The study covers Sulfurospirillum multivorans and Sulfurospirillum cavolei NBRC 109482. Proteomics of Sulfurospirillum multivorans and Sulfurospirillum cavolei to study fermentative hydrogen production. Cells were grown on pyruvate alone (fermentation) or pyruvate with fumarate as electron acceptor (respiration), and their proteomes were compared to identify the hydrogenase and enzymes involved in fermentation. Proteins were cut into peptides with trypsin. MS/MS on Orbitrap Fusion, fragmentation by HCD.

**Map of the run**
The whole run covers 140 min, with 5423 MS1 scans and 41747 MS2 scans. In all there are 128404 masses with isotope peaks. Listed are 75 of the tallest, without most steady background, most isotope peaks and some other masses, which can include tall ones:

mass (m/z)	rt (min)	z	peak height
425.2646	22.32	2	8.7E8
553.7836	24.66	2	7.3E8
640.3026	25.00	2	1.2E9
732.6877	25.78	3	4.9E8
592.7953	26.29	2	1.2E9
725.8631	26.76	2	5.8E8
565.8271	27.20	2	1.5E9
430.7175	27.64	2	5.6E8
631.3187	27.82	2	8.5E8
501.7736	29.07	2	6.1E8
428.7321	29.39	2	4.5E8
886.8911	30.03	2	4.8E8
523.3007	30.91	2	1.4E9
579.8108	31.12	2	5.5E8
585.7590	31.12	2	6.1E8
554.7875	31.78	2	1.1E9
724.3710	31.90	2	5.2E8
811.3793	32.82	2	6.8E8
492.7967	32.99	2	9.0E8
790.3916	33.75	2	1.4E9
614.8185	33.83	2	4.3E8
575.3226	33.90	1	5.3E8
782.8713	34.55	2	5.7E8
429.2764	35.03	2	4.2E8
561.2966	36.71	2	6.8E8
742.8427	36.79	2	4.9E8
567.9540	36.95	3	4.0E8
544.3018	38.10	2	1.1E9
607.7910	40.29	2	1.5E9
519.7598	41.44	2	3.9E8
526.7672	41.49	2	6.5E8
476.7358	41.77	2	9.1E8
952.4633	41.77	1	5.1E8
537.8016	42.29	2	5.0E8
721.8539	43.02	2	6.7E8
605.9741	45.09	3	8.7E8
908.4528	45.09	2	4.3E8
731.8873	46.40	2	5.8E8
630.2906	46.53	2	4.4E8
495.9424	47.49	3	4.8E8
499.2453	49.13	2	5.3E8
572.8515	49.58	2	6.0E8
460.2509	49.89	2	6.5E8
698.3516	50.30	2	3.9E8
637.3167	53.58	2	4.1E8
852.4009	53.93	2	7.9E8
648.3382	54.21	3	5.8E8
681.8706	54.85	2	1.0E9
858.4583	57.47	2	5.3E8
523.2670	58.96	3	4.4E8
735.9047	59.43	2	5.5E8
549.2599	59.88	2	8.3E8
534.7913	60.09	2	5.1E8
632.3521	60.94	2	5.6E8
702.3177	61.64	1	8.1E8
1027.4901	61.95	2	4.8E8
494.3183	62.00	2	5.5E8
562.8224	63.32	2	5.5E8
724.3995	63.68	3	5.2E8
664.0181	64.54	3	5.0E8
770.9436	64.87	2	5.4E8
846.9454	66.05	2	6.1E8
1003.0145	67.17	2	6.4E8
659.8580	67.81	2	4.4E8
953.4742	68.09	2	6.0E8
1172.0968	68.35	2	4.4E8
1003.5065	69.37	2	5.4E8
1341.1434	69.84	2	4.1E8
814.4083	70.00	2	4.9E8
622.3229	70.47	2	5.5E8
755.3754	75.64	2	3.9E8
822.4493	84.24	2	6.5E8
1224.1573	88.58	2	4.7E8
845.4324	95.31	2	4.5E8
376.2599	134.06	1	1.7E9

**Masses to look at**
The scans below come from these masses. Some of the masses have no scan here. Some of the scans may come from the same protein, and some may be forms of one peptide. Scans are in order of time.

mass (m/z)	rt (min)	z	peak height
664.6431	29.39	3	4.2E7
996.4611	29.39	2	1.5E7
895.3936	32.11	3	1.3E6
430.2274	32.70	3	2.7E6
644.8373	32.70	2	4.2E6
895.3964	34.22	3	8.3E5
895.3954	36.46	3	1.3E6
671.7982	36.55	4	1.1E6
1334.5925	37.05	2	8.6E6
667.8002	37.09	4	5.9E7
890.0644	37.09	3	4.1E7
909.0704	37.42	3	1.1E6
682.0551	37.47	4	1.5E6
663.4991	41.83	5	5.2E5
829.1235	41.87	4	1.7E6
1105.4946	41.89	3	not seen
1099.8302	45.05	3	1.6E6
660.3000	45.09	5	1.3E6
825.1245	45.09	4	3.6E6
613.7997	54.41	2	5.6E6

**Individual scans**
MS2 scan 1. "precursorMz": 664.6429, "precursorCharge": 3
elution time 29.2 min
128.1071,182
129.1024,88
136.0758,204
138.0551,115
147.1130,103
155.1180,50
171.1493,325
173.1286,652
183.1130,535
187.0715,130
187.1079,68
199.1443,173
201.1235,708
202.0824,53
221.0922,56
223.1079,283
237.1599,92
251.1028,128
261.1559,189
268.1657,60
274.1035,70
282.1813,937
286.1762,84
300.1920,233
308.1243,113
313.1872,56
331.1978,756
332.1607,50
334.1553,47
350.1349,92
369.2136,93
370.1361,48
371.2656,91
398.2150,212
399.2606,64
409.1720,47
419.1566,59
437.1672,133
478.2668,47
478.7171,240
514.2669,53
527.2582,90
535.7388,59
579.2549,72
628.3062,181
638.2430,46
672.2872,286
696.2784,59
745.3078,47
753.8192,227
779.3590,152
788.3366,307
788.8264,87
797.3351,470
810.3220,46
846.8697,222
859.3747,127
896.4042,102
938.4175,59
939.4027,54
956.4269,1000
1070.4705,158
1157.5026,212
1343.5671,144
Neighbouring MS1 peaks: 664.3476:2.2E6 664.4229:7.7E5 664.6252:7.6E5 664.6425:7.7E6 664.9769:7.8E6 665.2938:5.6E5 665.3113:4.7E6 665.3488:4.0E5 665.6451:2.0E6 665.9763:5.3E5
Matched peaks: 147.1130 (y(1) +K); 261.1559 (y(2) +N); 398.2150 (y(3) +H); 527.2582 (y(4) +E); 628.3062 (y(5) +T); 788.3366 (y(6) +C[Carbamidomethyl]); 859.3747 (y(7) +A); 956.4269 (y(8) +P); 478.7171 (y(8)++); 1070.4705 (y(9) +N); 535.7388 (y(9)++); 1157.5026 (y(10) +S); 579.2549 (y(10)++); 1343.5671 (y(12) +GE); 672.2872 (y(12)++); 753.8192 (y(13)++ +Y); 797.3351 (y(14)++ +S); 846.8697 (y(15)++ +V); 896.4042 (y(16)++ +V); 201.1235 (b(2) +VT); 300.1920 (b(3) +V); 399.2606 (b(4) +V); 129.1024 (y(1)-H2O); 938.4175 (y(8)-H2O); 939.4027 (y(8)-NH3); 745.3078 (y(13)-NH3++); 788.8264 (y(14)-NH3++); 183.1130 (b(2)-H2O); 282.1813 (b(3)-H2O); 173.1286 (a(2)); 371.2656 (a(4)); 171.1493 (internal-VV-CO); 187.0715 (internal-GE); 187.1079 (internal-VS); 199.1443 (internal-VV); 202.0824 (internal-SN); 221.0922 (internal-YG); 223.1079 (internal-SY-CO); 251.1028 (internal-SY); 268.1657 (internal-VVS-H2O); 274.1035 (internal-GES); 286.1762 (internal-VVS); 308.1243 (internal-SYG); 350.1349 (internal-YGE); 437.1672 (internal-SYGE); 696.2784 (internal-PAC[Carbamidomethyl]TEH); 136.0758 (Imm-Y)
Ranked matches:
- VTVVSYGESNPAC[Carbamidomethyl]TEHNK 99%
From: Peptidoglycan-associated lipoprotein (pal, A0AA86ALS5)

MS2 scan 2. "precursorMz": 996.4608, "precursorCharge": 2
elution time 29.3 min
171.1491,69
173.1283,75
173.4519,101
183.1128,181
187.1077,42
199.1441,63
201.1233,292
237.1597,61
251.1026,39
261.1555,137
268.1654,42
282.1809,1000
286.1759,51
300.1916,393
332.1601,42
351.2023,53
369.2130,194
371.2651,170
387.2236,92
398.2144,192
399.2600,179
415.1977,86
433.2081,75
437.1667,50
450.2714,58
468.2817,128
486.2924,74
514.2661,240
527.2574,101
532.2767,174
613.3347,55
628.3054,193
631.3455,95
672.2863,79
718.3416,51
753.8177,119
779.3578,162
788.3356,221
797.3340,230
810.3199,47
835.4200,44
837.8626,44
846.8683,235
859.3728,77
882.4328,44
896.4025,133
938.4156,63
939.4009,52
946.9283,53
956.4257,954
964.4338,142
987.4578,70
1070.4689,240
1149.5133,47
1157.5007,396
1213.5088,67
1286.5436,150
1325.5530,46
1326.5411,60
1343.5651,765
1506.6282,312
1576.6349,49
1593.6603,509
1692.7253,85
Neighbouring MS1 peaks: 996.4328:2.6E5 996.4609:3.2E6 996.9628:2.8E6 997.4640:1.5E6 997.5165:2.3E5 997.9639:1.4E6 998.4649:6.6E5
The same neutral mass as scan 1, in a different charge state and at about the same time. The peaks in common include that scan's y(9), y(10), y(12), y(12)++, y(13)++, y(14)++, y(15)++ and y(16)++.
Matched peaks: 261.1555 (y(2) +NK); 398.2144 (y(3) +H); 527.2574 (y(4) +E); 628.3054 (y(5) +T); 788.3356 (y(6) +C[Carbamidomethyl]); 859.3728 (y(7) +A); 956.4257 (y(8) +P); 1070.4689 (y(9) +N); 1157.5007 (y(10) +S); 1286.5436 (y(11) +E); 1343.5651 (y(12) +G); 672.2863 (y(12)++); 1506.6282 (y(13) +Y); 753.8177 (y(13)++); 1593.6603 (y(14) +S); 797.3340 (y(14)++); 1692.7253 (y(15) +V); 846.8683 (y(15)++); 896.4025 (y(16)++ +V); 946.9283 (y(17)++ +T); 201.1233 (b(2) +VT); 300.1916 (b(3) +V); 399.2600 (b(4) +V); 486.2924 (b(5) +S); 835.4200 (b(8) +YGE); 938.4156 (y(8)-H2O); 939.4009 (y(8)-NH3); 1325.5530 (y(12)-H2O); 1326.5411 (y(12)-NH3); 1576.6349 (y(14)-NH3); 837.8626 (y(15)-H2O++); 183.1128 (b(2)-H2O); 282.1809 (b(3)-H2O); 468.2817 (b(5)-H2O); 631.3455 (b(6)-H2O); 173.1283 (a(2)); 371.2651 (a(4)); 987.4578 (parent-H2O++); 171.1491 (internal-VV-CO); 187.1077 (internal-VS); 199.1441 (internal-VV); 251.1026 (internal-SY); 268.1654 (internal-VVS-H2O); 286.1759 (internal-VVS); 387.2236 (internal-TVVS); 437.1667 (internal-SYGE)
Ranked matches:
- VTVVSYGESNPAC[Carbamidomethyl]TEHNK 99%
From: Peptidoglycan-associated lipoprotein (pal, A0AA86ALS5)

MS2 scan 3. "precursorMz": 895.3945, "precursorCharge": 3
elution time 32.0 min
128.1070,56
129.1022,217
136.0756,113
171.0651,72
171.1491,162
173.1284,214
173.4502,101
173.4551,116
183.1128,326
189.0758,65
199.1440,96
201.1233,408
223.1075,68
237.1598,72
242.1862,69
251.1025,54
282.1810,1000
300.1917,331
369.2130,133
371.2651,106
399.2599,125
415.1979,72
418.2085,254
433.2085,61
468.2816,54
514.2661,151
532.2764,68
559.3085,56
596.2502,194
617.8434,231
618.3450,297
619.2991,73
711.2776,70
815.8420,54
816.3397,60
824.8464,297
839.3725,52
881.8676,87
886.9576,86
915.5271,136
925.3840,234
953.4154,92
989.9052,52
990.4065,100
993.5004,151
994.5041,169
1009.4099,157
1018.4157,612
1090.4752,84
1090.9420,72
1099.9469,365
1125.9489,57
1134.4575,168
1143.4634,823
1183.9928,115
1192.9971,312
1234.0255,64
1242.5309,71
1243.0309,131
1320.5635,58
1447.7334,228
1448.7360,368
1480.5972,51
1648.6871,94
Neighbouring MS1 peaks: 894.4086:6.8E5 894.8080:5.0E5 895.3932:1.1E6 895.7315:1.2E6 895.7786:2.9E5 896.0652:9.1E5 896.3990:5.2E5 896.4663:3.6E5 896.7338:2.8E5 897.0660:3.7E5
Relative to scan 2, the neutral mass is about 692.25 Da heavier. Recurring here: scan 2's b(2), b(3) and b(4). Shifted by that mass: that scan's y(2) to 953.4154 (y(7) here), y(3) to 1090.4752 (y(8) here), y(5) to 1320.5635 (y(10) here), y(6) to 1480.5972 (y(11) here), y(8) to 1648.6871 (y(13) here).
Matched peaks: 596.2502 (y(4)); 711.2776 (y(5) +D); 839.3725 (y(6) +K); 953.4154 (y(7) +N); 1090.4752 (y(8) +H); 1320.5635 (y(10) +TE); 1480.5972 (y(11) +C[Carbamidomethyl]); 1648.6871 (y(13) +PA); 824.8464 (y(13)++); 881.8676 (y(14)++ +N); 925.3840 (y(15)++ +S); 989.9052 (y(16)++ +E); 1018.4157 (y(17)++ +G); 1099.9469 (y(18)++ +Y); 1143.4634 (y(19)++ +S); 1192.9971 (y(20)++ +V); 1242.5309 (y(21)++ +V); 201.1233 (b(2) +VT); 300.1917 (b(3) +V); 399.2599 (b(4) +V); 129.1022 (y(1)-H2O); 418.2085 (y(3)-H2O); 815.8420 (y(13)-H2O++); 816.3397 (y(13)-NH3++); 1009.4099 (y(17)-H2O++); 1090.9420 (y(18)-H2O++); 1134.4575 (y(19)-H2O++); 1183.9928 (y(20)-H2O++); 1234.0255 (y(21)-NH3++); 183.1128 (b(2)-H2O); 282.1810 (b(3)-H2O); 468.2816 (b(5)-H2O); 173.1284 (a(2)); 371.2651 (a(4)); 171.1491 (internal-VV-CO); 199.1440 (internal-VV); 223.1075 (internal-SY-CO); 251.1025 (internal-SY); 136.0756 (Imm-Y); 990.4065 (y(16)++ iso1); 1243.0309 (y(21)++ iso1)
Ranked matches:
- VTVVSYGESNPAC[Carbamidomethyl]TEHNKDC[Carbamidomethyl]W[Oxidation]SK 75%
From: Peptidoglycan-associated lipoprotein (pal, A0AA86ALS5), if the peptide is right

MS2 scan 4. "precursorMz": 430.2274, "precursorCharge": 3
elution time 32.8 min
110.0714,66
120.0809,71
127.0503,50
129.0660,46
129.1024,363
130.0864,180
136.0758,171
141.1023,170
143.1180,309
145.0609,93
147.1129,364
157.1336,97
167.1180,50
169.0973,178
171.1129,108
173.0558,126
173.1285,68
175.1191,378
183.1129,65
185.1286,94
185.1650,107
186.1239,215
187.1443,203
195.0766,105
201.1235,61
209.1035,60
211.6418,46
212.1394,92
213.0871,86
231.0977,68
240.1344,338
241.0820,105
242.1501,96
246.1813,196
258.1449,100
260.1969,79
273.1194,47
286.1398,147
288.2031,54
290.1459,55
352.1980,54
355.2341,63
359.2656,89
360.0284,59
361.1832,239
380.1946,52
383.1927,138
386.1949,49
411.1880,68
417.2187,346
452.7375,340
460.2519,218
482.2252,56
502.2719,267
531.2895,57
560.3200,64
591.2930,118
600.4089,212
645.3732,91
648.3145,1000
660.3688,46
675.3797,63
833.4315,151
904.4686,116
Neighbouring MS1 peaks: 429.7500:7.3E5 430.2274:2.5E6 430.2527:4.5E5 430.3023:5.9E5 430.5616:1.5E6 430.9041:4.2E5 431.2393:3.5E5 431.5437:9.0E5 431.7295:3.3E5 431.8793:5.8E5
Matched peaks: 175.1191 (y(1) +R); 290.1459 (y(2) +D); 361.1832 (y(3) +A); 460.2519 (y(4) +V); 591.2930 (y(5) +M); 648.3145 (y(6) +G); 833.4315 (y(7) +K[Carbamidomethyl]); 417.2187 (y(7)++); 904.4686 (y(8) +A); 452.7375 (y(8)++); 502.2719 (y(9)++ +V); 173.0558 (b(2) +DG); 286.1398 (b(3) +L); 273.1194 (y(2)-NH3); 145.0609 (a(2)); 258.1449 (a(3)); 143.1180 (internal-GL-CO); 171.1129 (internal-GL)
Ranked matches:
- DGLVAK[Carbamidomethyl]GMVADR 90%
From: Peptidoglycan-associated lipoprotein (pal, A0AA86ALS5)

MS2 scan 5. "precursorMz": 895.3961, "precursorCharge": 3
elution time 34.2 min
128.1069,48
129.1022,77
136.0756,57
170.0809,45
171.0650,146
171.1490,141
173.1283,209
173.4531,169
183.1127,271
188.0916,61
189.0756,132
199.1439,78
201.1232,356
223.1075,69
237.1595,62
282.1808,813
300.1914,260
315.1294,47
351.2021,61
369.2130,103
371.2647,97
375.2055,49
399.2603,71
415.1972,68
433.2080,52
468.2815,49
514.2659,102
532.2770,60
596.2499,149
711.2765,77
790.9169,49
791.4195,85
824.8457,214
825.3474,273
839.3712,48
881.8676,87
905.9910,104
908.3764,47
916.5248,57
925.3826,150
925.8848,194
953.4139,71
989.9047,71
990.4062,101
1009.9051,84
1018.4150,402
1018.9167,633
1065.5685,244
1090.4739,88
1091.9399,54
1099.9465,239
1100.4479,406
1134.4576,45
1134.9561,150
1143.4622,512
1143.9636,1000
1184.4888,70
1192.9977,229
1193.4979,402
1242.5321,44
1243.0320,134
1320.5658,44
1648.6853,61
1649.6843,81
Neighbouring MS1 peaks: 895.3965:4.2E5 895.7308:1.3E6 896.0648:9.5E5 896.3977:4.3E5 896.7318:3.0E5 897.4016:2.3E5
Relative to scan 2, this peptide measures about 692.26 Da heavier. Shared peaks include scan 2's b(2), b(3) and b(4). Moved by the same mass, divided by the ion's charge: that scan's y(2) to 953.4139 (y(7) here), y(3) to 1090.4739 (y(8) here), y(5) to 1320.5658 (y(10) here), y(8) to 1648.6853 (y(13) here), y(12)++ to 1018.4150 (y(17)++ here).
Matched peaks: 596.2499 (y(4)); 711.2765 (y(5) +D); 839.3712 (y(6) +K); 953.4139 (y(7) +N); 1090.4739 (y(8) +H); 1320.5658 (y(10) +TE); 1648.6853 (y(13) +PAC[Carbamidomethyl]); 824.8457 (y(13)++); 881.8676 (y(14)++ +N); 925.3826 (y(15)++ +S); 989.9047 (y(16)++ +E); 1018.4150 (y(17)++ +G); 1099.9465 (y(18)++ +Y); 1143.4622 (y(19)++ +S); 1192.9977 (y(20)++ +V); 1242.5321 (y(21)++ +V); 201.1232 (b(2) +VT); 300.1914 (b(3) +V); 399.2603 (b(4) +V); 129.1022 (y(1)-H2O); 1009.9051 (y(17)-NH3++); 1134.4576 (y(19)-H2O++); 1134.9561 (y(19)-NH3++); 1184.4888 (y(20)-NH3++); 183.1127 (b(2)-H2O); 282.1808 (b(3)-H2O); 468.2815 (b(5)-H2O); 173.1283 (a(2)); 371.2647 (a(4)); 171.1490 (internal-VV-CO); 199.1439 (internal-VV); 136.0756 (Imm-Y); 825.3474 (y(13)++ iso1); 925.8848 (y(15)++ iso1); 990.4062 (y(16)++ iso1); 1018.9167 (y(17)++ iso1); 1100.4479 (y(18)++ iso1); 1143.9636 (y(19)++ iso1); 1193.4979 (y(20)++ iso1); 1649.6843 (y(13) iso1)
Ranked matches:
- VTVVSYGESNPAC[Carbamidomethyl]TEHNKDC[Carbamidomethyl]W[Oxidation]SK 75%
From: Peptidoglycan-associated lipoprotein (pal, A0AA86ALS5), if the peptide is right

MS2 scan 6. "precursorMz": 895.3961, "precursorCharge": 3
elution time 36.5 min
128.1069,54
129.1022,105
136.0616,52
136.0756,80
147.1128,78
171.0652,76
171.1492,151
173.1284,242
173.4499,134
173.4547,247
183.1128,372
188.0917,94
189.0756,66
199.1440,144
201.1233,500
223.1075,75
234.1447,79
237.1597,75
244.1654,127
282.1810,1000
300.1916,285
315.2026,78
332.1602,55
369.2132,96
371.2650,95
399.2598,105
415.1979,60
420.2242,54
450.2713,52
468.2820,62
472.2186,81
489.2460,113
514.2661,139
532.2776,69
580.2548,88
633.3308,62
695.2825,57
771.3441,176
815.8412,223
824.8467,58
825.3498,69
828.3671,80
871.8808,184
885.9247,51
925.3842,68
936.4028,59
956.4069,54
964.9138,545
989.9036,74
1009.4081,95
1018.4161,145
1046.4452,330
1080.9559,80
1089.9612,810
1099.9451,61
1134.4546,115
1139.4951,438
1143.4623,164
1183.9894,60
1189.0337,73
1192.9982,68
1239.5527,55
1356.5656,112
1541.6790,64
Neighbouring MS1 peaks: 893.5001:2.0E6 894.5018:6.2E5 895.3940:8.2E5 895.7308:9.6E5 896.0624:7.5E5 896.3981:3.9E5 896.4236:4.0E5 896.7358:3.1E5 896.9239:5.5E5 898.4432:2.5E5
Against scan 2, the neutral mass is about 692.26 Da heavier. The peaks in common include that scan's b(2), b(3) and b(4). Moved by the same mass, divided by the ion's charge: scan 2's y(12)++ to 1018.4161 (y(17)++ here), y(13)++ to 1099.9451 (y(18)++ here), y(14)++ to 1143.4623 (y(19)++ here), y(15)++ to 1192.9982 (y(20)++ here).
Matched peaks: 147.1128 (y(1) +K); 234.1447 (y(2) +S); 420.2242 (y(3) +W); 580.2548 (y(4) +C[Carbamidomethyl]); 695.2825 (y(5) +D); 824.8467 (y(13)++); 925.3842 (y(15)++ +SN); 989.9036 (y(16)++ +E); 1018.4161 (y(17)++ +G); 1099.9451 (y(18)++ +Y); 1143.4623 (y(19)++ +S); 1192.9982 (y(20)++ +V); 201.1233 (b(2) +VT); 300.1916 (b(3) +V); 399.2598 (b(4) +V); 129.1022 (y(1)-H2O); 815.8412 (y(13)-H2O++); 1009.4081 (y(17)-H2O++); 1134.4546 (y(19)-H2O++); 1183.9894 (y(20)-H2O++); 183.1128 (b(2)-H2O); 282.1810 (b(3)-H2O); 468.2820 (b(5)-H2O); 173.1284 (a(2)); 371.2650 (a(4)); 171.1492 (internal-VV-CO); 199.1440 (internal-VV); 136.0756 (Imm-Y); 825.3498 (y(13)++ iso1)
Ranked matches:
- VTVVSYGESNPAC[Carbamidomethyl]TEH[Oxidation]NKDC[Carbamidomethyl]WSK 65%
- VTVVSYGESNP[Oxidation]AC[Carbamidomethyl]TEHNKDC[Carbamidomethyl]WSK 5%
From: Peptidoglycan-associated lipoprotein (pal, A0AA86ALS5), if the peptide is right

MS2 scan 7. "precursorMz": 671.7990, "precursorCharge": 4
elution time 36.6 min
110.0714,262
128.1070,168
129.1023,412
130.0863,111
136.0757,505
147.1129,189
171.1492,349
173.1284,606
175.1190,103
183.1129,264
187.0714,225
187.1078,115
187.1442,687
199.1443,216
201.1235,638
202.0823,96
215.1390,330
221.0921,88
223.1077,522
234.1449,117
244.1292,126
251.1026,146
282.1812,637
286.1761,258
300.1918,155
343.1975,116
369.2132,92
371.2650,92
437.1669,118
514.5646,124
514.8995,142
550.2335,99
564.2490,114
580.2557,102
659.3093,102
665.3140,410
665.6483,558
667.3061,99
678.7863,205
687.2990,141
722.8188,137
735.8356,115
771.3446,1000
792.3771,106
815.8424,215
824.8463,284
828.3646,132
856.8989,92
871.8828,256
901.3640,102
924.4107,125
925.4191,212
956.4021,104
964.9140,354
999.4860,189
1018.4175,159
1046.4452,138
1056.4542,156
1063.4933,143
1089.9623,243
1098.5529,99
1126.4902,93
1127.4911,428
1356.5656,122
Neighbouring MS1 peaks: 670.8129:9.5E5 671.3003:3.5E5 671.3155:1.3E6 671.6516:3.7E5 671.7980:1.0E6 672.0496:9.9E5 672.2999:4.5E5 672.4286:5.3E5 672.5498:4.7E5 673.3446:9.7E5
Matched peaks: 147.1129 (y(1) +K); 234.1449 (y(2) +S); 580.2557 (y(4) +C[Carbamidomethyl]W); 824.8463 (y(13)++); 550.2335 (y(13)+++); 1018.4175 (y(17)++); 201.1235 (b(2) +VT); 300.1918 (b(3) +V); 129.1023 (y(1)-H2O); 130.0863 (y(1)-NH3); 815.8424 (y(13)-H2O++); 183.1129 (b(2)-H2O); 282.1812 (b(3)-H2O); 173.1284 (a(2)); 286.1761 (internal-VVS); 437.1669 (internal-SYGE); 110.0714 (Imm-H); 136.0757 (Imm-Y)
Ranked matches:
- VTVVSYGESNPAC[Carbamidomethyl]TEH[Oxidation]NKDC[Carbamidomethyl]WSK 30%
From: Peptidoglycan-associated lipoprotein (pal, A0AA86ALS5), if the peptide is right

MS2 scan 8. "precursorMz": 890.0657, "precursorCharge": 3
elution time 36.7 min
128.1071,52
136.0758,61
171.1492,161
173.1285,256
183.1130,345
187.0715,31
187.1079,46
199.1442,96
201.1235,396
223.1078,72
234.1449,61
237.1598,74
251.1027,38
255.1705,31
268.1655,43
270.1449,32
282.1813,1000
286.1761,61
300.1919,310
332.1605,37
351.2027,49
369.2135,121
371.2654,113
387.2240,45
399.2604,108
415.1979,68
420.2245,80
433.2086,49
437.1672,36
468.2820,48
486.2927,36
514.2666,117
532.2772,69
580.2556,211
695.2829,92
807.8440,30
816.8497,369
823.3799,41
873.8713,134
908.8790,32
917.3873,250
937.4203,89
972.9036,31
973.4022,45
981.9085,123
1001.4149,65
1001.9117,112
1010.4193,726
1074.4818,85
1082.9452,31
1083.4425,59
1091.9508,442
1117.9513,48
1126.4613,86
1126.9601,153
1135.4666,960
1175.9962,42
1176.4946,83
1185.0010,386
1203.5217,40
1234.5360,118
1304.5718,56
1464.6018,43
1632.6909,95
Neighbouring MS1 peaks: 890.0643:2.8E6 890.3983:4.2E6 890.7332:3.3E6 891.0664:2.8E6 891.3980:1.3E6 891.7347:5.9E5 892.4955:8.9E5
Against scan 2, the neutral mass is about 676.27 Da heavier. Recurring here: scan 2's b(2), b(3), b(4) and b(5). Moved by the same mass: that scan's y(2) to 937.4203 (y(7) here), y(3) to 1074.4818 (y(8) here), y(4) to 1203.5217 (y(9) here), y(5) to 1304.5718 (y(10) here), y(6) to 1464.6018 (y(11) here).
Matched peaks: 234.1449 (y(2) +SK); 420.2245 (y(3) +W); 580.2556 (y(4) +C[Carbamidomethyl]); 695.2829 (y(5) +D); 823.3799 (y(6) +K); 937.4203 (y(7) +N); 1074.4818 (y(8) +H); 1203.5217 (y(9) +E); 1304.5718 (y(10) +T); 1464.6018 (y(11) +C[Carbamidomethyl]); 1632.6909 (y(13) +PA); 816.8497 (y(13)++); 873.8713 (y(14)++ +N); 917.3873 (y(15)++ +S); 981.9085 (y(16)++ +E); 1010.4193 (y(17)++ +G); 1091.9508 (y(18)++ +Y); 1135.4666 (y(19)++ +S); 1185.0010 (y(20)++ +V); 1234.5360 (y(21)++ +V); 201.1235 (b(2) +VT); 300.1919 (b(3) +V); 399.2604 (b(4) +V); 486.2927 (b(5) +S); 807.8440 (y(13)-H2O++); 908.8790 (y(15)-NH3++); 972.9036 (y(16)-H2O++); 973.4022 (y(16)-NH3++); 1001.4149 (y(17)-H2O++); 1001.9117 (y(17)-NH3++); 1082.9452 (y(18)-H2O++); 1083.4425 (y(18)-NH3++); 1126.4613 (y(19)-H2O++); 1126.9601 (y(19)-NH3++); 1175.9962 (y(20)-H2O++); 1176.4946 (y(20)-NH3++); 183.1130 (b(2)-H2O); 282.1813 (b(3)-H2O); 468.2820 (b(5)-H2O); 173.1285 (a(2)); 371.2654 (a(4)); 171.1492 (internal-VV-CO); 187.0715 (internal-GE); 187.1079 (internal-VS); 199.1442 (internal-VV); 223.1078 (internal-SY-CO); 251.1027 (internal-SY); 268.1655 (internal-VVS-H2O); 286.1761 (internal-VVS); 387.2240 (internal-TVVS); 437.1672 (internal-SYGE); 136.0758 (Imm-Y)
Ranked matches:
- VTVVSYGESNPAC[Carbamidomethyl]TEHNKDC[Carbamidomethyl]WSK 99%
From: Peptidoglycan-associated lipoprotein (pal, A0AA86ALS5)

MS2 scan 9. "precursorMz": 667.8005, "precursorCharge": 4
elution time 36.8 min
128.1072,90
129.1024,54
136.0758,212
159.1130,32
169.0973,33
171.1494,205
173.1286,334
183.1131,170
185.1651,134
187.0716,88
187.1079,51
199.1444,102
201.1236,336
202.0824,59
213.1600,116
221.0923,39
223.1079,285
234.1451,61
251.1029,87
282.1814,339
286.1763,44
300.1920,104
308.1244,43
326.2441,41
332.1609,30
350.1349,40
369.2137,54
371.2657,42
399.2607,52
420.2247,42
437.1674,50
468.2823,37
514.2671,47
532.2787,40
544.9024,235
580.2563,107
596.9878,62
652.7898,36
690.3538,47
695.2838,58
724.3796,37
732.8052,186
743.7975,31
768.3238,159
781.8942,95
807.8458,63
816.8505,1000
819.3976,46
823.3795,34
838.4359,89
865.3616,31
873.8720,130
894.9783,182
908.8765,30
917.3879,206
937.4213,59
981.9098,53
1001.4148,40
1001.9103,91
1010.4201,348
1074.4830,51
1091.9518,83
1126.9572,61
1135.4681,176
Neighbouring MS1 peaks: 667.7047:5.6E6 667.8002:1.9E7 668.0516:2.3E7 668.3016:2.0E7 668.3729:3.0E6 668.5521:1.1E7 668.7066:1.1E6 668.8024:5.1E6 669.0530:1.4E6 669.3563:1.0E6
Same neutral mass as scan 8, at another charge and at about the same time. The peaks in common include that scan's y(8), y(13)++, y(14)++, y(15)++, y(16)++, y(17)++, y(18)++ and y(19)++.
Matched peaks: 234.1451 (y(2) +SK); 420.2247 (y(3) +W); 580.2563 (y(4) +C[Carbamidomethyl]); 695.2838 (y(5) +D); 823.3795 (y(6) +K); 937.4213 (y(7) +N); 1074.4830 (y(8) +H); 652.7898 (y(10)++ +TE); 732.8052 (y(11)++ +C[Carbamidomethyl]); 768.3238 (y(12)++ +A); 816.8505 (y(13)++ +P); 544.9024 (y(13)+++); 873.8720 (y(14)++ +N); 917.3879 (y(15)++ +S); 981.9098 (y(16)++ +E); 1010.4201 (y(17)++ +G); 1091.9518 (y(18)++ +Y); 1135.4681 (y(19)++ +S); 201.1236 (b(2) +VT); 300.1920 (b(3) +V); 399.2607 (b(4) +V); 129.1024 (y(1)-H2O); 807.8458 (y(13)-H2O++); 865.3616 (y(14)-NH3++); 908.8765 (y(15)-NH3++); 1001.4148 (y(17)-H2O++); 1001.9103 (y(17)-NH3++); 1126.9572 (y(19)-NH3++); 183.1131 (b(2)-H2O); 282.1814 (b(3)-H2O); 468.2823 (b(5)-H2O); 173.1286 (a(2)); 371.2657 (a(4)); 159.1130 (internal-VS-CO); 169.0973 (internal-PA); 171.1494 (internal-VV-CO); 187.0716 (internal-GE); 187.1079 (internal-VS); 199.1444 (internal-VV); 202.0824 (internal-SN); 221.0923 (internal-YG); 223.1079 (internal-SY-CO); 251.1029 (internal-SY); 286.1763 (internal-VVS); 308.1244 (internal-SYG); 350.1349 (internal-YGE); 437.1674 (internal-SYGE); 136.0758 (Imm-Y)
Ranked matches:
- VTVVSYGESNPAC[Carbamidomethyl]TEHNKDC[Carbamidomethyl]WSK 99%
From: Peptidoglycan-associated lipoprotein (pal, A0AA86ALS5)

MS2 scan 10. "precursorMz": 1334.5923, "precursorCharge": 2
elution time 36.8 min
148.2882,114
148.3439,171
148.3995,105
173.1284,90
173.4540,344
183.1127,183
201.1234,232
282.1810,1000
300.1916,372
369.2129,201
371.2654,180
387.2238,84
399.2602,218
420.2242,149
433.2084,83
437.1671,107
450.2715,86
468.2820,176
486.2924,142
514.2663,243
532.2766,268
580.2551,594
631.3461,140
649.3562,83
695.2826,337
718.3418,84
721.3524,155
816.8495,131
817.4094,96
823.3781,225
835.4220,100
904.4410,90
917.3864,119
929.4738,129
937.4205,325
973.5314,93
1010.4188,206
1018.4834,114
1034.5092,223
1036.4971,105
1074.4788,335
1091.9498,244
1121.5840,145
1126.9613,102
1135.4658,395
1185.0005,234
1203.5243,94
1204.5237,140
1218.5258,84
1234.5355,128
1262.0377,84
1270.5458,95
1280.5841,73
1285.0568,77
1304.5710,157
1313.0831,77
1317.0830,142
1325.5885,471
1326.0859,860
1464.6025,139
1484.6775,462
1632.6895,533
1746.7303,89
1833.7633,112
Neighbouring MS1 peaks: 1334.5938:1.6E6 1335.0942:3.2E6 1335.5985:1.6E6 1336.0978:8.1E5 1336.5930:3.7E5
The same neutral mass as scan 9, in a different charge state and at about the same time. The peaks in common include that scan's y(6), y(7), y(8), y(13)++, y(15)++, y(17)++, y(18)++ and y(19)++.
Matched peaks: 420.2242 (y(3) +WSK); 580.2551 (y(4) +C[Carbamidomethyl]); 695.2826 (y(5) +D); 823.3781 (y(6) +K); 937.4205 (y(7) +N); 1074.4788 (y(8) +H); 1203.5243 (y(9) +E); 1304.5710 (y(10) +T); 1464.6025 (y(11) +C[Carbamidomethyl]); 1632.6895 (y(13) +PA); 816.8495 (y(13)++); 1746.7303 (y(14) +N); 1833.7633 (y(15) +S); 917.3864 (y(15)++); 1010.4188 (y(17)++ +GE); 1091.9498 (y(18)++ +Y); 1135.4658 (y(19)++ +S); 1185.0005 (y(20)++ +V); 1234.5355 (y(21)++ +V); 1285.0568 (y(22)++ +T); 201.1234 (b(2) +VT); 300.1916 (b(3) +V); 399.2602 (b(4) +V); 486.2924 (b(5) +S); 649.3562 (b(6) +Y); 835.4220 (b(8) +GE); 1036.4971 (b(10) +SN); 1126.9613 (y(19)-NH3++); 183.1127 (b(2)-H2O); 282.1810 (b(3)-H2O); 468.2820 (b(5)-H2O); 631.3461 (b(6)-H2O); 817.4094 (b(8)-H2O); 904.4410 (b(9)-H2O); 1018.4834 (b(10)-H2O); 173.1284 (a(2)); 371.2654 (a(4)); 1325.5885 (parent-H2O++); 1326.0859 (parent-NH3++); 387.2238 (internal-TVVS); 437.1671 (internal-SYGE); 1204.5237 (y(9) iso1)
Ranked matches:
- VTVVSYGESNPAC[Carbamidomethyl]TEHNKDC[Carbamidomethyl]WSK 99%
From: Peptidoglycan-associated lipoprotein (pal, A0AA86ALS5)

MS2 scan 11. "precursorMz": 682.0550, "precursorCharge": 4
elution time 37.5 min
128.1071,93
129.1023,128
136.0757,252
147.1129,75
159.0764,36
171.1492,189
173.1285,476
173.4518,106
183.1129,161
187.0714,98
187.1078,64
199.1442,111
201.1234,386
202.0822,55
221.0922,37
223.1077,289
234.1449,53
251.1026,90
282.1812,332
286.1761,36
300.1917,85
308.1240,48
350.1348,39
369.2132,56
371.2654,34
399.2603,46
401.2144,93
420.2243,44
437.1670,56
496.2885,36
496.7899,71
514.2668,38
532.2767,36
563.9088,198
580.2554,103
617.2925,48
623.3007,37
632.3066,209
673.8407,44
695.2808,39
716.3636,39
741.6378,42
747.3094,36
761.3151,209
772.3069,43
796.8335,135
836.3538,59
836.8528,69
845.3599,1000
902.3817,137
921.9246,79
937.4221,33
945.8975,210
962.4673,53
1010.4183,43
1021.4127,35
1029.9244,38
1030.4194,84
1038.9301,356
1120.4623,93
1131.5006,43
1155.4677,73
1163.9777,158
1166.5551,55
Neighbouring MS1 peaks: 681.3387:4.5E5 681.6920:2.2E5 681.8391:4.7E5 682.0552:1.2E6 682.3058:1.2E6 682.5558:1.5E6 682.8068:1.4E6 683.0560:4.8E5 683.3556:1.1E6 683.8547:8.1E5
Against scan 8, this peptide measures about 57.02 Da heavier. The peaks in common include scan 8's b(2), b(3), b(4), y(2), y(3), y(4), y(5) and y(7). Moved by the same mass, divided by the ion's charge: scan 8's y(8) to 1131.5006, y(13)++ to 845.3599, y(14)++ to 902.3817, y(15)++ to 945.8975, y(16)++ to 1010.4183.
Matched peaks: 147.1129 (y(1) +K); 234.1449 (y(2) +S); 420.2243 (y(3) +W); 580.2554 (y(4) +C[Carbamidomethyl]); 695.2808 (y(5) +D); 937.4221 (y(7) +NK); 1131.5006 (y(8) +H[Carbamidomethyl]); 761.3151 (y(11)++ +C[Carbamidomethyl]TE); 796.8335 (y(12)++ +A); 845.3599 (y(13)++ +P); 563.9088 (y(13)+++); 902.3817 (y(14)++ +N); 945.8975 (y(15)++ +S); 1010.4183 (y(16)++ +E); 1038.9301 (y(17)++ +G); 1120.4623 (y(18)++ +Y); 747.3094 (y(18)+++); 1163.9777 (y(19)++ +S); 201.1234 (b(2) +VT); 300.1917 (b(3) +V); 399.2603 (b(4) +V); 129.1023 (y(1)-H2O); 836.3538 (y(13)-H2O++); 836.8528 (y(13)-NH3++); 1029.9244 (y(17)-H2O++); 1030.4194 (y(17)-NH3++); 1155.4677 (y(19)-NH3++); 183.1129 (b(2)-H2O); 282.1812 (b(3)-H2O); 173.1285 (a(2)); 371.2654 (a(4)); 159.0764 (internal-GE-CO); 171.1492 (internal-VV-CO); 187.0714 (internal-GE); 187.1078 (internal-VS); 199.1442 (internal-VV); 202.0822 (internal-SN); 221.0922 (internal-YG); 223.1077 (internal-SY-CO); 251.1026 (internal-SY); 286.1761 (internal-VVS); 308.1240 (internal-SYG); 350.1348 (internal-YGE); 437.1670 (internal-SYGE); 136.0757 (Imm-Y)
Ranked matches:
- VTVVSYGESNPAC[Carbamidomethyl]TEH[Carbamidomethyl]NKDC[Carbamidomethyl]WSK 85%
From: Peptidoglycan-associated lipoprotein (pal, A0AA86ALS5)

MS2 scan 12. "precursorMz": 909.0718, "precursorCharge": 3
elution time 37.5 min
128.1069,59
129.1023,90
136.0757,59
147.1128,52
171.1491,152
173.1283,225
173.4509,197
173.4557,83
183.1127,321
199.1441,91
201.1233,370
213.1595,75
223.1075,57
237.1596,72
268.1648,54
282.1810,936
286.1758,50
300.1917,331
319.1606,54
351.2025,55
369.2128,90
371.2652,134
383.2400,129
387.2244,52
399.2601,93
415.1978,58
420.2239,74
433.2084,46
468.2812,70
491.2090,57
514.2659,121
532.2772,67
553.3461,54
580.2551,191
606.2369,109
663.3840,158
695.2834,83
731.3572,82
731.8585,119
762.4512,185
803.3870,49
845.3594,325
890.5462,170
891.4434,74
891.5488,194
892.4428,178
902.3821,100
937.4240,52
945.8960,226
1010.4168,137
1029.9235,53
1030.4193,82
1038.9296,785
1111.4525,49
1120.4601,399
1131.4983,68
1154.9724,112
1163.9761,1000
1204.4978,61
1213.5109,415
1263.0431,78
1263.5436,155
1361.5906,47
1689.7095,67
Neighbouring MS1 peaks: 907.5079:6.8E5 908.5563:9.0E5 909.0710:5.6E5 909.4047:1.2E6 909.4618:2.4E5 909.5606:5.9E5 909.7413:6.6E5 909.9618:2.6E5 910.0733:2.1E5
The same neutral mass as scan 11, in a different charge state and at about the same time. The peaks in common include that scan's y(8), y(13)++, y(14)++, y(15)++, y(16)++, y(17)++, y(18)++ and y(19)++.
Matched peaks: 147.1128 (y(1) +K); 420.2239 (y(3) +WS); 580.2551 (y(4) +C[Carbamidomethyl]); 695.2834 (y(5) +D); 937.4240 (y(7) +NK); 1131.4983 (y(8) +H[Carbamidomethyl]); 1361.5906 (y(10) +TE); 1689.7095 (y(13) +PAC[Carbamidomethyl]); 845.3594 (y(13)++); 902.3821 (y(14)++ +N); 945.8960 (y(15)++ +S); 1010.4168 (y(16)++ +E); 1038.9296 (y(17)++ +G); 1120.4601 (y(18)++ +Y); 1163.9761 (y(19)++ +S); 1213.5109 (y(20)++ +V); 1263.0431 (y(21)++ +V); 201.1233 (b(2) +VT); 300.1917 (b(3) +V); 399.2601 (b(4) +V); 129.1023 (y(1)-H2O); 1029.9235 (y(17)-H2O++); 1030.4193 (y(17)-NH3++); 1111.4525 (y(18)-H2O++); 1154.9724 (y(19)-H2O++); 1204.4978 (y(20)-H2O++); 183.1127 (b(2)-H2O); 282.1810 (b(3)-H2O); 468.2812 (b(5)-H2O); 173.1283 (a(2)); 371.2652 (a(4)); 171.1491 (internal-VV-CO); 199.1441 (internal-VV); 268.1648 (internal-VVS-H2O); 286.1758 (internal-VVS); 387.2244 (internal-TVVS); 136.0757 (Imm-Y); 1263.5436 (y(21)++ iso1)
Ranked matches:
- VTVVSYGESNPAC[Carbamidomethyl]TEH[Carbamidomethyl]NKDC[Carbamidomethyl]WSK 85%
From: Peptidoglycan-associated lipoprotein (pal, A0AA86ALS5)

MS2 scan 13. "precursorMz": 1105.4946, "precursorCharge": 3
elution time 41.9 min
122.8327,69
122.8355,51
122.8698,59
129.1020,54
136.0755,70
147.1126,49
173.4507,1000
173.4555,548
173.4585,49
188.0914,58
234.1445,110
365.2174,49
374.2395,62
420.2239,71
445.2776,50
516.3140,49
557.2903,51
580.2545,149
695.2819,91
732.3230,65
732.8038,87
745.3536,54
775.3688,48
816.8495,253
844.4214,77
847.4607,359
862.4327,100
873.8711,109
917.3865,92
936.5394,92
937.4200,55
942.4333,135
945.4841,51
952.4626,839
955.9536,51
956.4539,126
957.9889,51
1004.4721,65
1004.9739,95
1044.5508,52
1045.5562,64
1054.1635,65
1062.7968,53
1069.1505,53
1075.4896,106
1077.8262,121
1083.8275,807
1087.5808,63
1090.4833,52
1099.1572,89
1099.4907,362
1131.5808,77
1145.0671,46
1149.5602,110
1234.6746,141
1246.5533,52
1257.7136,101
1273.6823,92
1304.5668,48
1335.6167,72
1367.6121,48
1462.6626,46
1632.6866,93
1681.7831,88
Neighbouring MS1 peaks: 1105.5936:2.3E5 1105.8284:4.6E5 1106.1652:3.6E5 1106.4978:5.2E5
Matched peaks: 147.1126 (y(1) +K); 234.1445 (y(2) +S); 420.2239 (y(3) +W); 580.2545 (y(4) +C[Carbamidomethyl]); 695.2819 (y(5) +D); 937.4200 (y(7) +NK); 1304.5668 (y(10) +TEH); 732.8038 (y(11)++ +C[Carbamidomethyl]); 1632.6866 (y(13) +PA); 816.8495 (y(13)++); 873.8711 (y(14)++ +N); 917.3865 (y(15)++ +S); 945.4841 (b(9)); 1044.5508 (b(10) +V); 1131.5808 (b(11) +S); 1681.7831 (b(16)); 1367.6121 (b(25)++); 129.1020 (y(1)-H2O); 557.2903 (b(11)-H2O++); 775.3688 (b(15)-H2O++); 1083.8275 (parent-CH4SO+++); 1099.1572 (parent-H2O+++); 1099.4907 (parent-NH3+++); 136.0755 (Imm-Y); 1045.5562 (b(10) iso1)
Ranked matches:
- GM[Oxidation]VADRVTVVSYGESNPAC[Carbamidomethyl]TEHNKDC[Carbamidomethyl]WSK isolated at M+1 99%
From: Peptidoglycan-associated lipoprotein (pal, A0AA86ALS5)

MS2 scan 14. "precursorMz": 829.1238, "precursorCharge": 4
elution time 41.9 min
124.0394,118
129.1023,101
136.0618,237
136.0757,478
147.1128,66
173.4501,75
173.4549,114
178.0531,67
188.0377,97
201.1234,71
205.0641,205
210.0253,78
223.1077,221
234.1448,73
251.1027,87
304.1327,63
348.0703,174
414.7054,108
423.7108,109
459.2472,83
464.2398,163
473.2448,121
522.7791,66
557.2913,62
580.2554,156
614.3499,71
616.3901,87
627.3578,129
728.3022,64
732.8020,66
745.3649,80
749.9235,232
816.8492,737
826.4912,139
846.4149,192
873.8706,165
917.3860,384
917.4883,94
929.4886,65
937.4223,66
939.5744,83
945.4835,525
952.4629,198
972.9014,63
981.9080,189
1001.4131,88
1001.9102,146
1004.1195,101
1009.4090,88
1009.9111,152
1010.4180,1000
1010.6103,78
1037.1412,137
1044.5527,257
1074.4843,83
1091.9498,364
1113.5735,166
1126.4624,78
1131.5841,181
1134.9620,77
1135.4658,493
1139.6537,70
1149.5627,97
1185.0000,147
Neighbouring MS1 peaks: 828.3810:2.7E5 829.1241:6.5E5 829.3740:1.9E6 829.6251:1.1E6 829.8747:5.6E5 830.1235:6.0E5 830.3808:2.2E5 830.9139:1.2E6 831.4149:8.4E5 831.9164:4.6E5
Against scan 12, this peptide measures about 588.27 Da heavier. Shared peaks include scan 12's y(1), y(4) and y(7).
Matched peaks: 147.1128 (y(1) +K); 234.1448 (y(2) +S); 580.2554 (y(4) +C[Carbamidomethyl]W); 937.4223 (y(7) +NKD); 1074.4843 (y(8) +H); 732.8020 (y(11)++ +C[Carbamidomethyl]TE); 816.8492 (y(13)++ +PA); 873.8706 (y(14)++ +N); 917.3860 (y(15)++ +S); 981.9080 (y(16)++ +E); 1010.4180 (y(17)++ +G); 1091.9498 (y(18)++ +Y); 728.3022 (y(18)+++); 1135.4658 (y(19)++ +S); 1185.0000 (y(20)++ +V); 1004.1195 (y(26)+++); 1037.1412 (y(27)+++ +V); 205.0641 (b(2) +GM[Oxidation]); 304.1327 (b(3) +V); 745.3649 (b(7)); 846.4149 (b(8) +T); 423.7108 (b(8)++); 945.4835 (b(9) +V); 473.2448 (b(9)++); 1044.5527 (b(10) +V); 522.7791 (b(10)++); 1131.5841 (b(11) +S); 129.1023 (y(1)-H2O); 972.9014 (y(16)-H2O++); 1001.4131 (y(17)-H2O++); 1001.9102 (y(17)-NH3++); 1126.4624 (y(19)-H2O++); 414.7054 (b(8)-H2O++); 464.2398 (b(9)-H2O++); 1113.5735 (b(11)-H2O); 557.2913 (b(11)-H2O++); 917.4883 (a(9)); 201.1234 (internal-VT); 223.1077 (internal-SY-CO); 251.1027 (internal-SY); 136.0757 (Imm-Y)
Ranked matches:
- GM[Oxidation]VADRVTVVSYGESNPAC[Carbamidomethyl]TEHNKDC[Carbamidomethyl]WSK 99%
From: Peptidoglycan-associated lipoprotein (pal, A0AA86ALS5)

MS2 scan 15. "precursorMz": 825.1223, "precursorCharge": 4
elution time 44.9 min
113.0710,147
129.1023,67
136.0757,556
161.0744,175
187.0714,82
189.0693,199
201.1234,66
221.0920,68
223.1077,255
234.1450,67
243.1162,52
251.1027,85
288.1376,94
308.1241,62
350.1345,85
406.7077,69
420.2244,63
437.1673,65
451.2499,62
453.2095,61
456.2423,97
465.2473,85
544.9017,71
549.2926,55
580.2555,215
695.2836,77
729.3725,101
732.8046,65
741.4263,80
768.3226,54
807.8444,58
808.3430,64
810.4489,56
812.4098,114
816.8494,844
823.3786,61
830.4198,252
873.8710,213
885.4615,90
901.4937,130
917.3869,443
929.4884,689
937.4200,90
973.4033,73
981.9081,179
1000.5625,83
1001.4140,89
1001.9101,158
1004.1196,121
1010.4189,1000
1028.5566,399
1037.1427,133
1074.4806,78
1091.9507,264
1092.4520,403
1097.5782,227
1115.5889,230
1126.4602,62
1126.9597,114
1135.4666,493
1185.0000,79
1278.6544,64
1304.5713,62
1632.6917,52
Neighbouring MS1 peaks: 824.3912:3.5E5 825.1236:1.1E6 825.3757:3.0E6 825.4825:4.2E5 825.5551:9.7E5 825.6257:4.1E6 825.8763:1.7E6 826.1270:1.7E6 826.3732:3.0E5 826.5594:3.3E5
Compared with scan 14, this peptide measures about 16.01 Da lighter. Shared peaks include scan 14's y(15)++, y(16)++, y(17)++, y(18)++, y(19)++, y(20)++, y(26)+++ and y(27)+++. Shifted by that mass, divided by the ion's charge: scan 14's b(7) to 729.3725, b(8) to 830.4198, b(9) to 929.4884, b(9)++ to 465.2473, b(10) to 1028.5566.
Matched peaks: 234.1450 (y(2) +SK); 420.2244 (y(3) +W); 580.2555 (y(4) +C[Carbamidomethyl]); 695.2836 (y(5) +D); 823.3786 (y(6) +K); 937.4200 (y(7) +N); 1074.4806 (y(8) +H); 1304.5713 (y(10) +TE); 732.8046 (y(11)++ +C[Carbamidomethyl]); 768.3226 (y(12)++ +A); 1632.6917 (y(13) +P); 816.8494 (y(13)++); 544.9017 (y(13)+++); 873.8710 (y(14)++ +N); 917.3869 (y(15)++ +S); 981.9081 (y(16)++ +E); 1010.4189 (y(17)++ +G); 1091.9507 (y(18)++ +Y); 1135.4666 (y(19)++ +S); 1185.0000 (y(20)++ +V); 1004.1196 (y(26)+++); 1037.1427 (y(27)+++ +V); 189.0693 (b(2) +GM); 288.1376 (b(3) +V); 729.3725 (b(7)); 830.4198 (b(8) +T); 929.4884 (b(9) +V); 465.2473 (b(9)++); 1028.5566 (b(10) +V); 1115.5889 (b(11) +S); 1278.6544 (b(12) +Y); 129.1023 (y(1)-H2O); 807.8444 (y(13)-H2O++); 808.3430 (y(13)-NH3++); 973.4033 (y(16)-NH3++); 1001.4140 (y(17)-H2O++); 1001.9101 (y(17)-NH3++); 1126.4602 (y(19)-H2O++); 1126.9597 (y(19)-NH3++); 812.4098 (b(8)-H2O); 406.7077 (b(8)-H2O++); 456.2423 (b(9)-H2O++); 1097.5782 (b(11)-H2O); 549.2926 (b(11)-H2O++); 161.0744 (a(2)); 901.4937 (a(9)); 1000.5625 (a(10)); 187.0714 (internal-AD); 201.1234 (internal-VT); 221.0920 (internal-YG); 223.1077 (internal-SY-CO); 251.1027 (internal-SY); 308.1241 (internal-SYG); 350.1345 (internal-YGE); 437.1673 (internal-SYGE); 136.0757 (Imm-Y); 1092.4520 (y(18)++ iso1)
Ranked matches:
- GMVADRVTVVSYGESNPAC[Carbamidomethyl]TEHNKDC[Carbamidomethyl]WSK 99%
From: Peptidoglycan-associated lipoprotein (pal, A0AA86ALS5)

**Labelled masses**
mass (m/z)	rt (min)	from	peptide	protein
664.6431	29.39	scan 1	VTVVSYGESNPAC[Carbamidomethyl]TEHNK	pal
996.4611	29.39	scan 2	VTVVSYGESNPAC[Carbamidomethyl]TEHNK	pal
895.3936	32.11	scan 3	VTVVSYGESNPAC[Carbamidomethyl]TEHNKDC[Carbamidomethyl]W[Oxidation]SK (uncertain)	pal, if the peptide is right
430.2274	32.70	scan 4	DGLVAK[Carbamidomethyl]GMVADR	pal
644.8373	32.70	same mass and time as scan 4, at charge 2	DGLVAK[Carbamidomethyl]GMVADR	pal
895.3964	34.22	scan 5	VTVVSYGESNPAC[Carbamidomethyl]TEHNKDC[Carbamidomethyl]W[Oxidation]SK (uncertain)	pal, if the peptide is right
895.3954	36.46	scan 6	VTVVSYGESNPAC[Carbamidomethyl]TEH[Oxidation]NKDC[Carbamidomethyl]WSK (uncertain)	pal, if the peptide is right
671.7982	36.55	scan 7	VTVVSYGESNPAC[Carbamidomethyl]TEH[Oxidation]NKDC[Carbamidomethyl]WSK (only a guess)	pal, if the peptide is right
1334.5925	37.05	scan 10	VTVVSYGESNPAC[Carbamidomethyl]TEHNKDC[Carbamidomethyl]WSK	pal
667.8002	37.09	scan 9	VTVVSYGESNPAC[Carbamidomethyl]TEHNKDC[Carbamidomethyl]WSK	pal
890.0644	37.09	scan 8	VTVVSYGESNPAC[Carbamidomethyl]TEHNKDC[Carbamidomethyl]WSK	pal
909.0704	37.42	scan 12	VTVVSYGESNPAC[Carbamidomethyl]TEH[Carbamidomethyl]NKDC[Carbamidomethyl]WSK	pal
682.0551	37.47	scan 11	VTVVSYGESNPAC[Carbamidomethyl]TEH[Carbamidomethyl]NKDC[Carbamidomethyl]WSK	pal
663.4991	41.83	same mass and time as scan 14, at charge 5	GM[Oxidation]VADRVTVVSYGESNPAC[Carbamidomethyl]TEHNKDC[Carbamidomethyl]WSK	pal
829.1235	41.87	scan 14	GM[Oxidation]VADRVTVVSYGESNPAC[Carbamidomethyl]TEHNKDC[Carbamidomethyl]WSK	pal
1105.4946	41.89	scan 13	GM[Oxidation]VADRVTVVSYGESNPAC[Carbamidomethyl]TEHNKDC[Carbamidomethyl]WSK isolated at M+1	pal
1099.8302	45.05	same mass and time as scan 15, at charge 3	GMVADRVTVVSYGESNPAC[Carbamidomethyl]TEHNKDC[Carbamidomethyl]WSK	pal
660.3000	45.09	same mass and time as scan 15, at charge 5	GMVADRVTVVSYGESNPAC[Carbamidomethyl]TEHNKDC[Carbamidomethyl]WSK	pal
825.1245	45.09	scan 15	GMVADRVTVVSYGESNPAC[Carbamidomethyl]TEHNKDC[Carbamidomethyl]WSK	pal
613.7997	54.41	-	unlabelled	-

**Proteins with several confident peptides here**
- Scans 1, 2, 4, 8, 9, 10, 11, 12, 13, 14 and 15: 4 peptides of Peptidoglycan-associated lipoprotein (pal, A0AA86ALS5). These scans cover residues 123-157 of its 167 residues. Scans 3, 5, 6 and 7 may belong here too.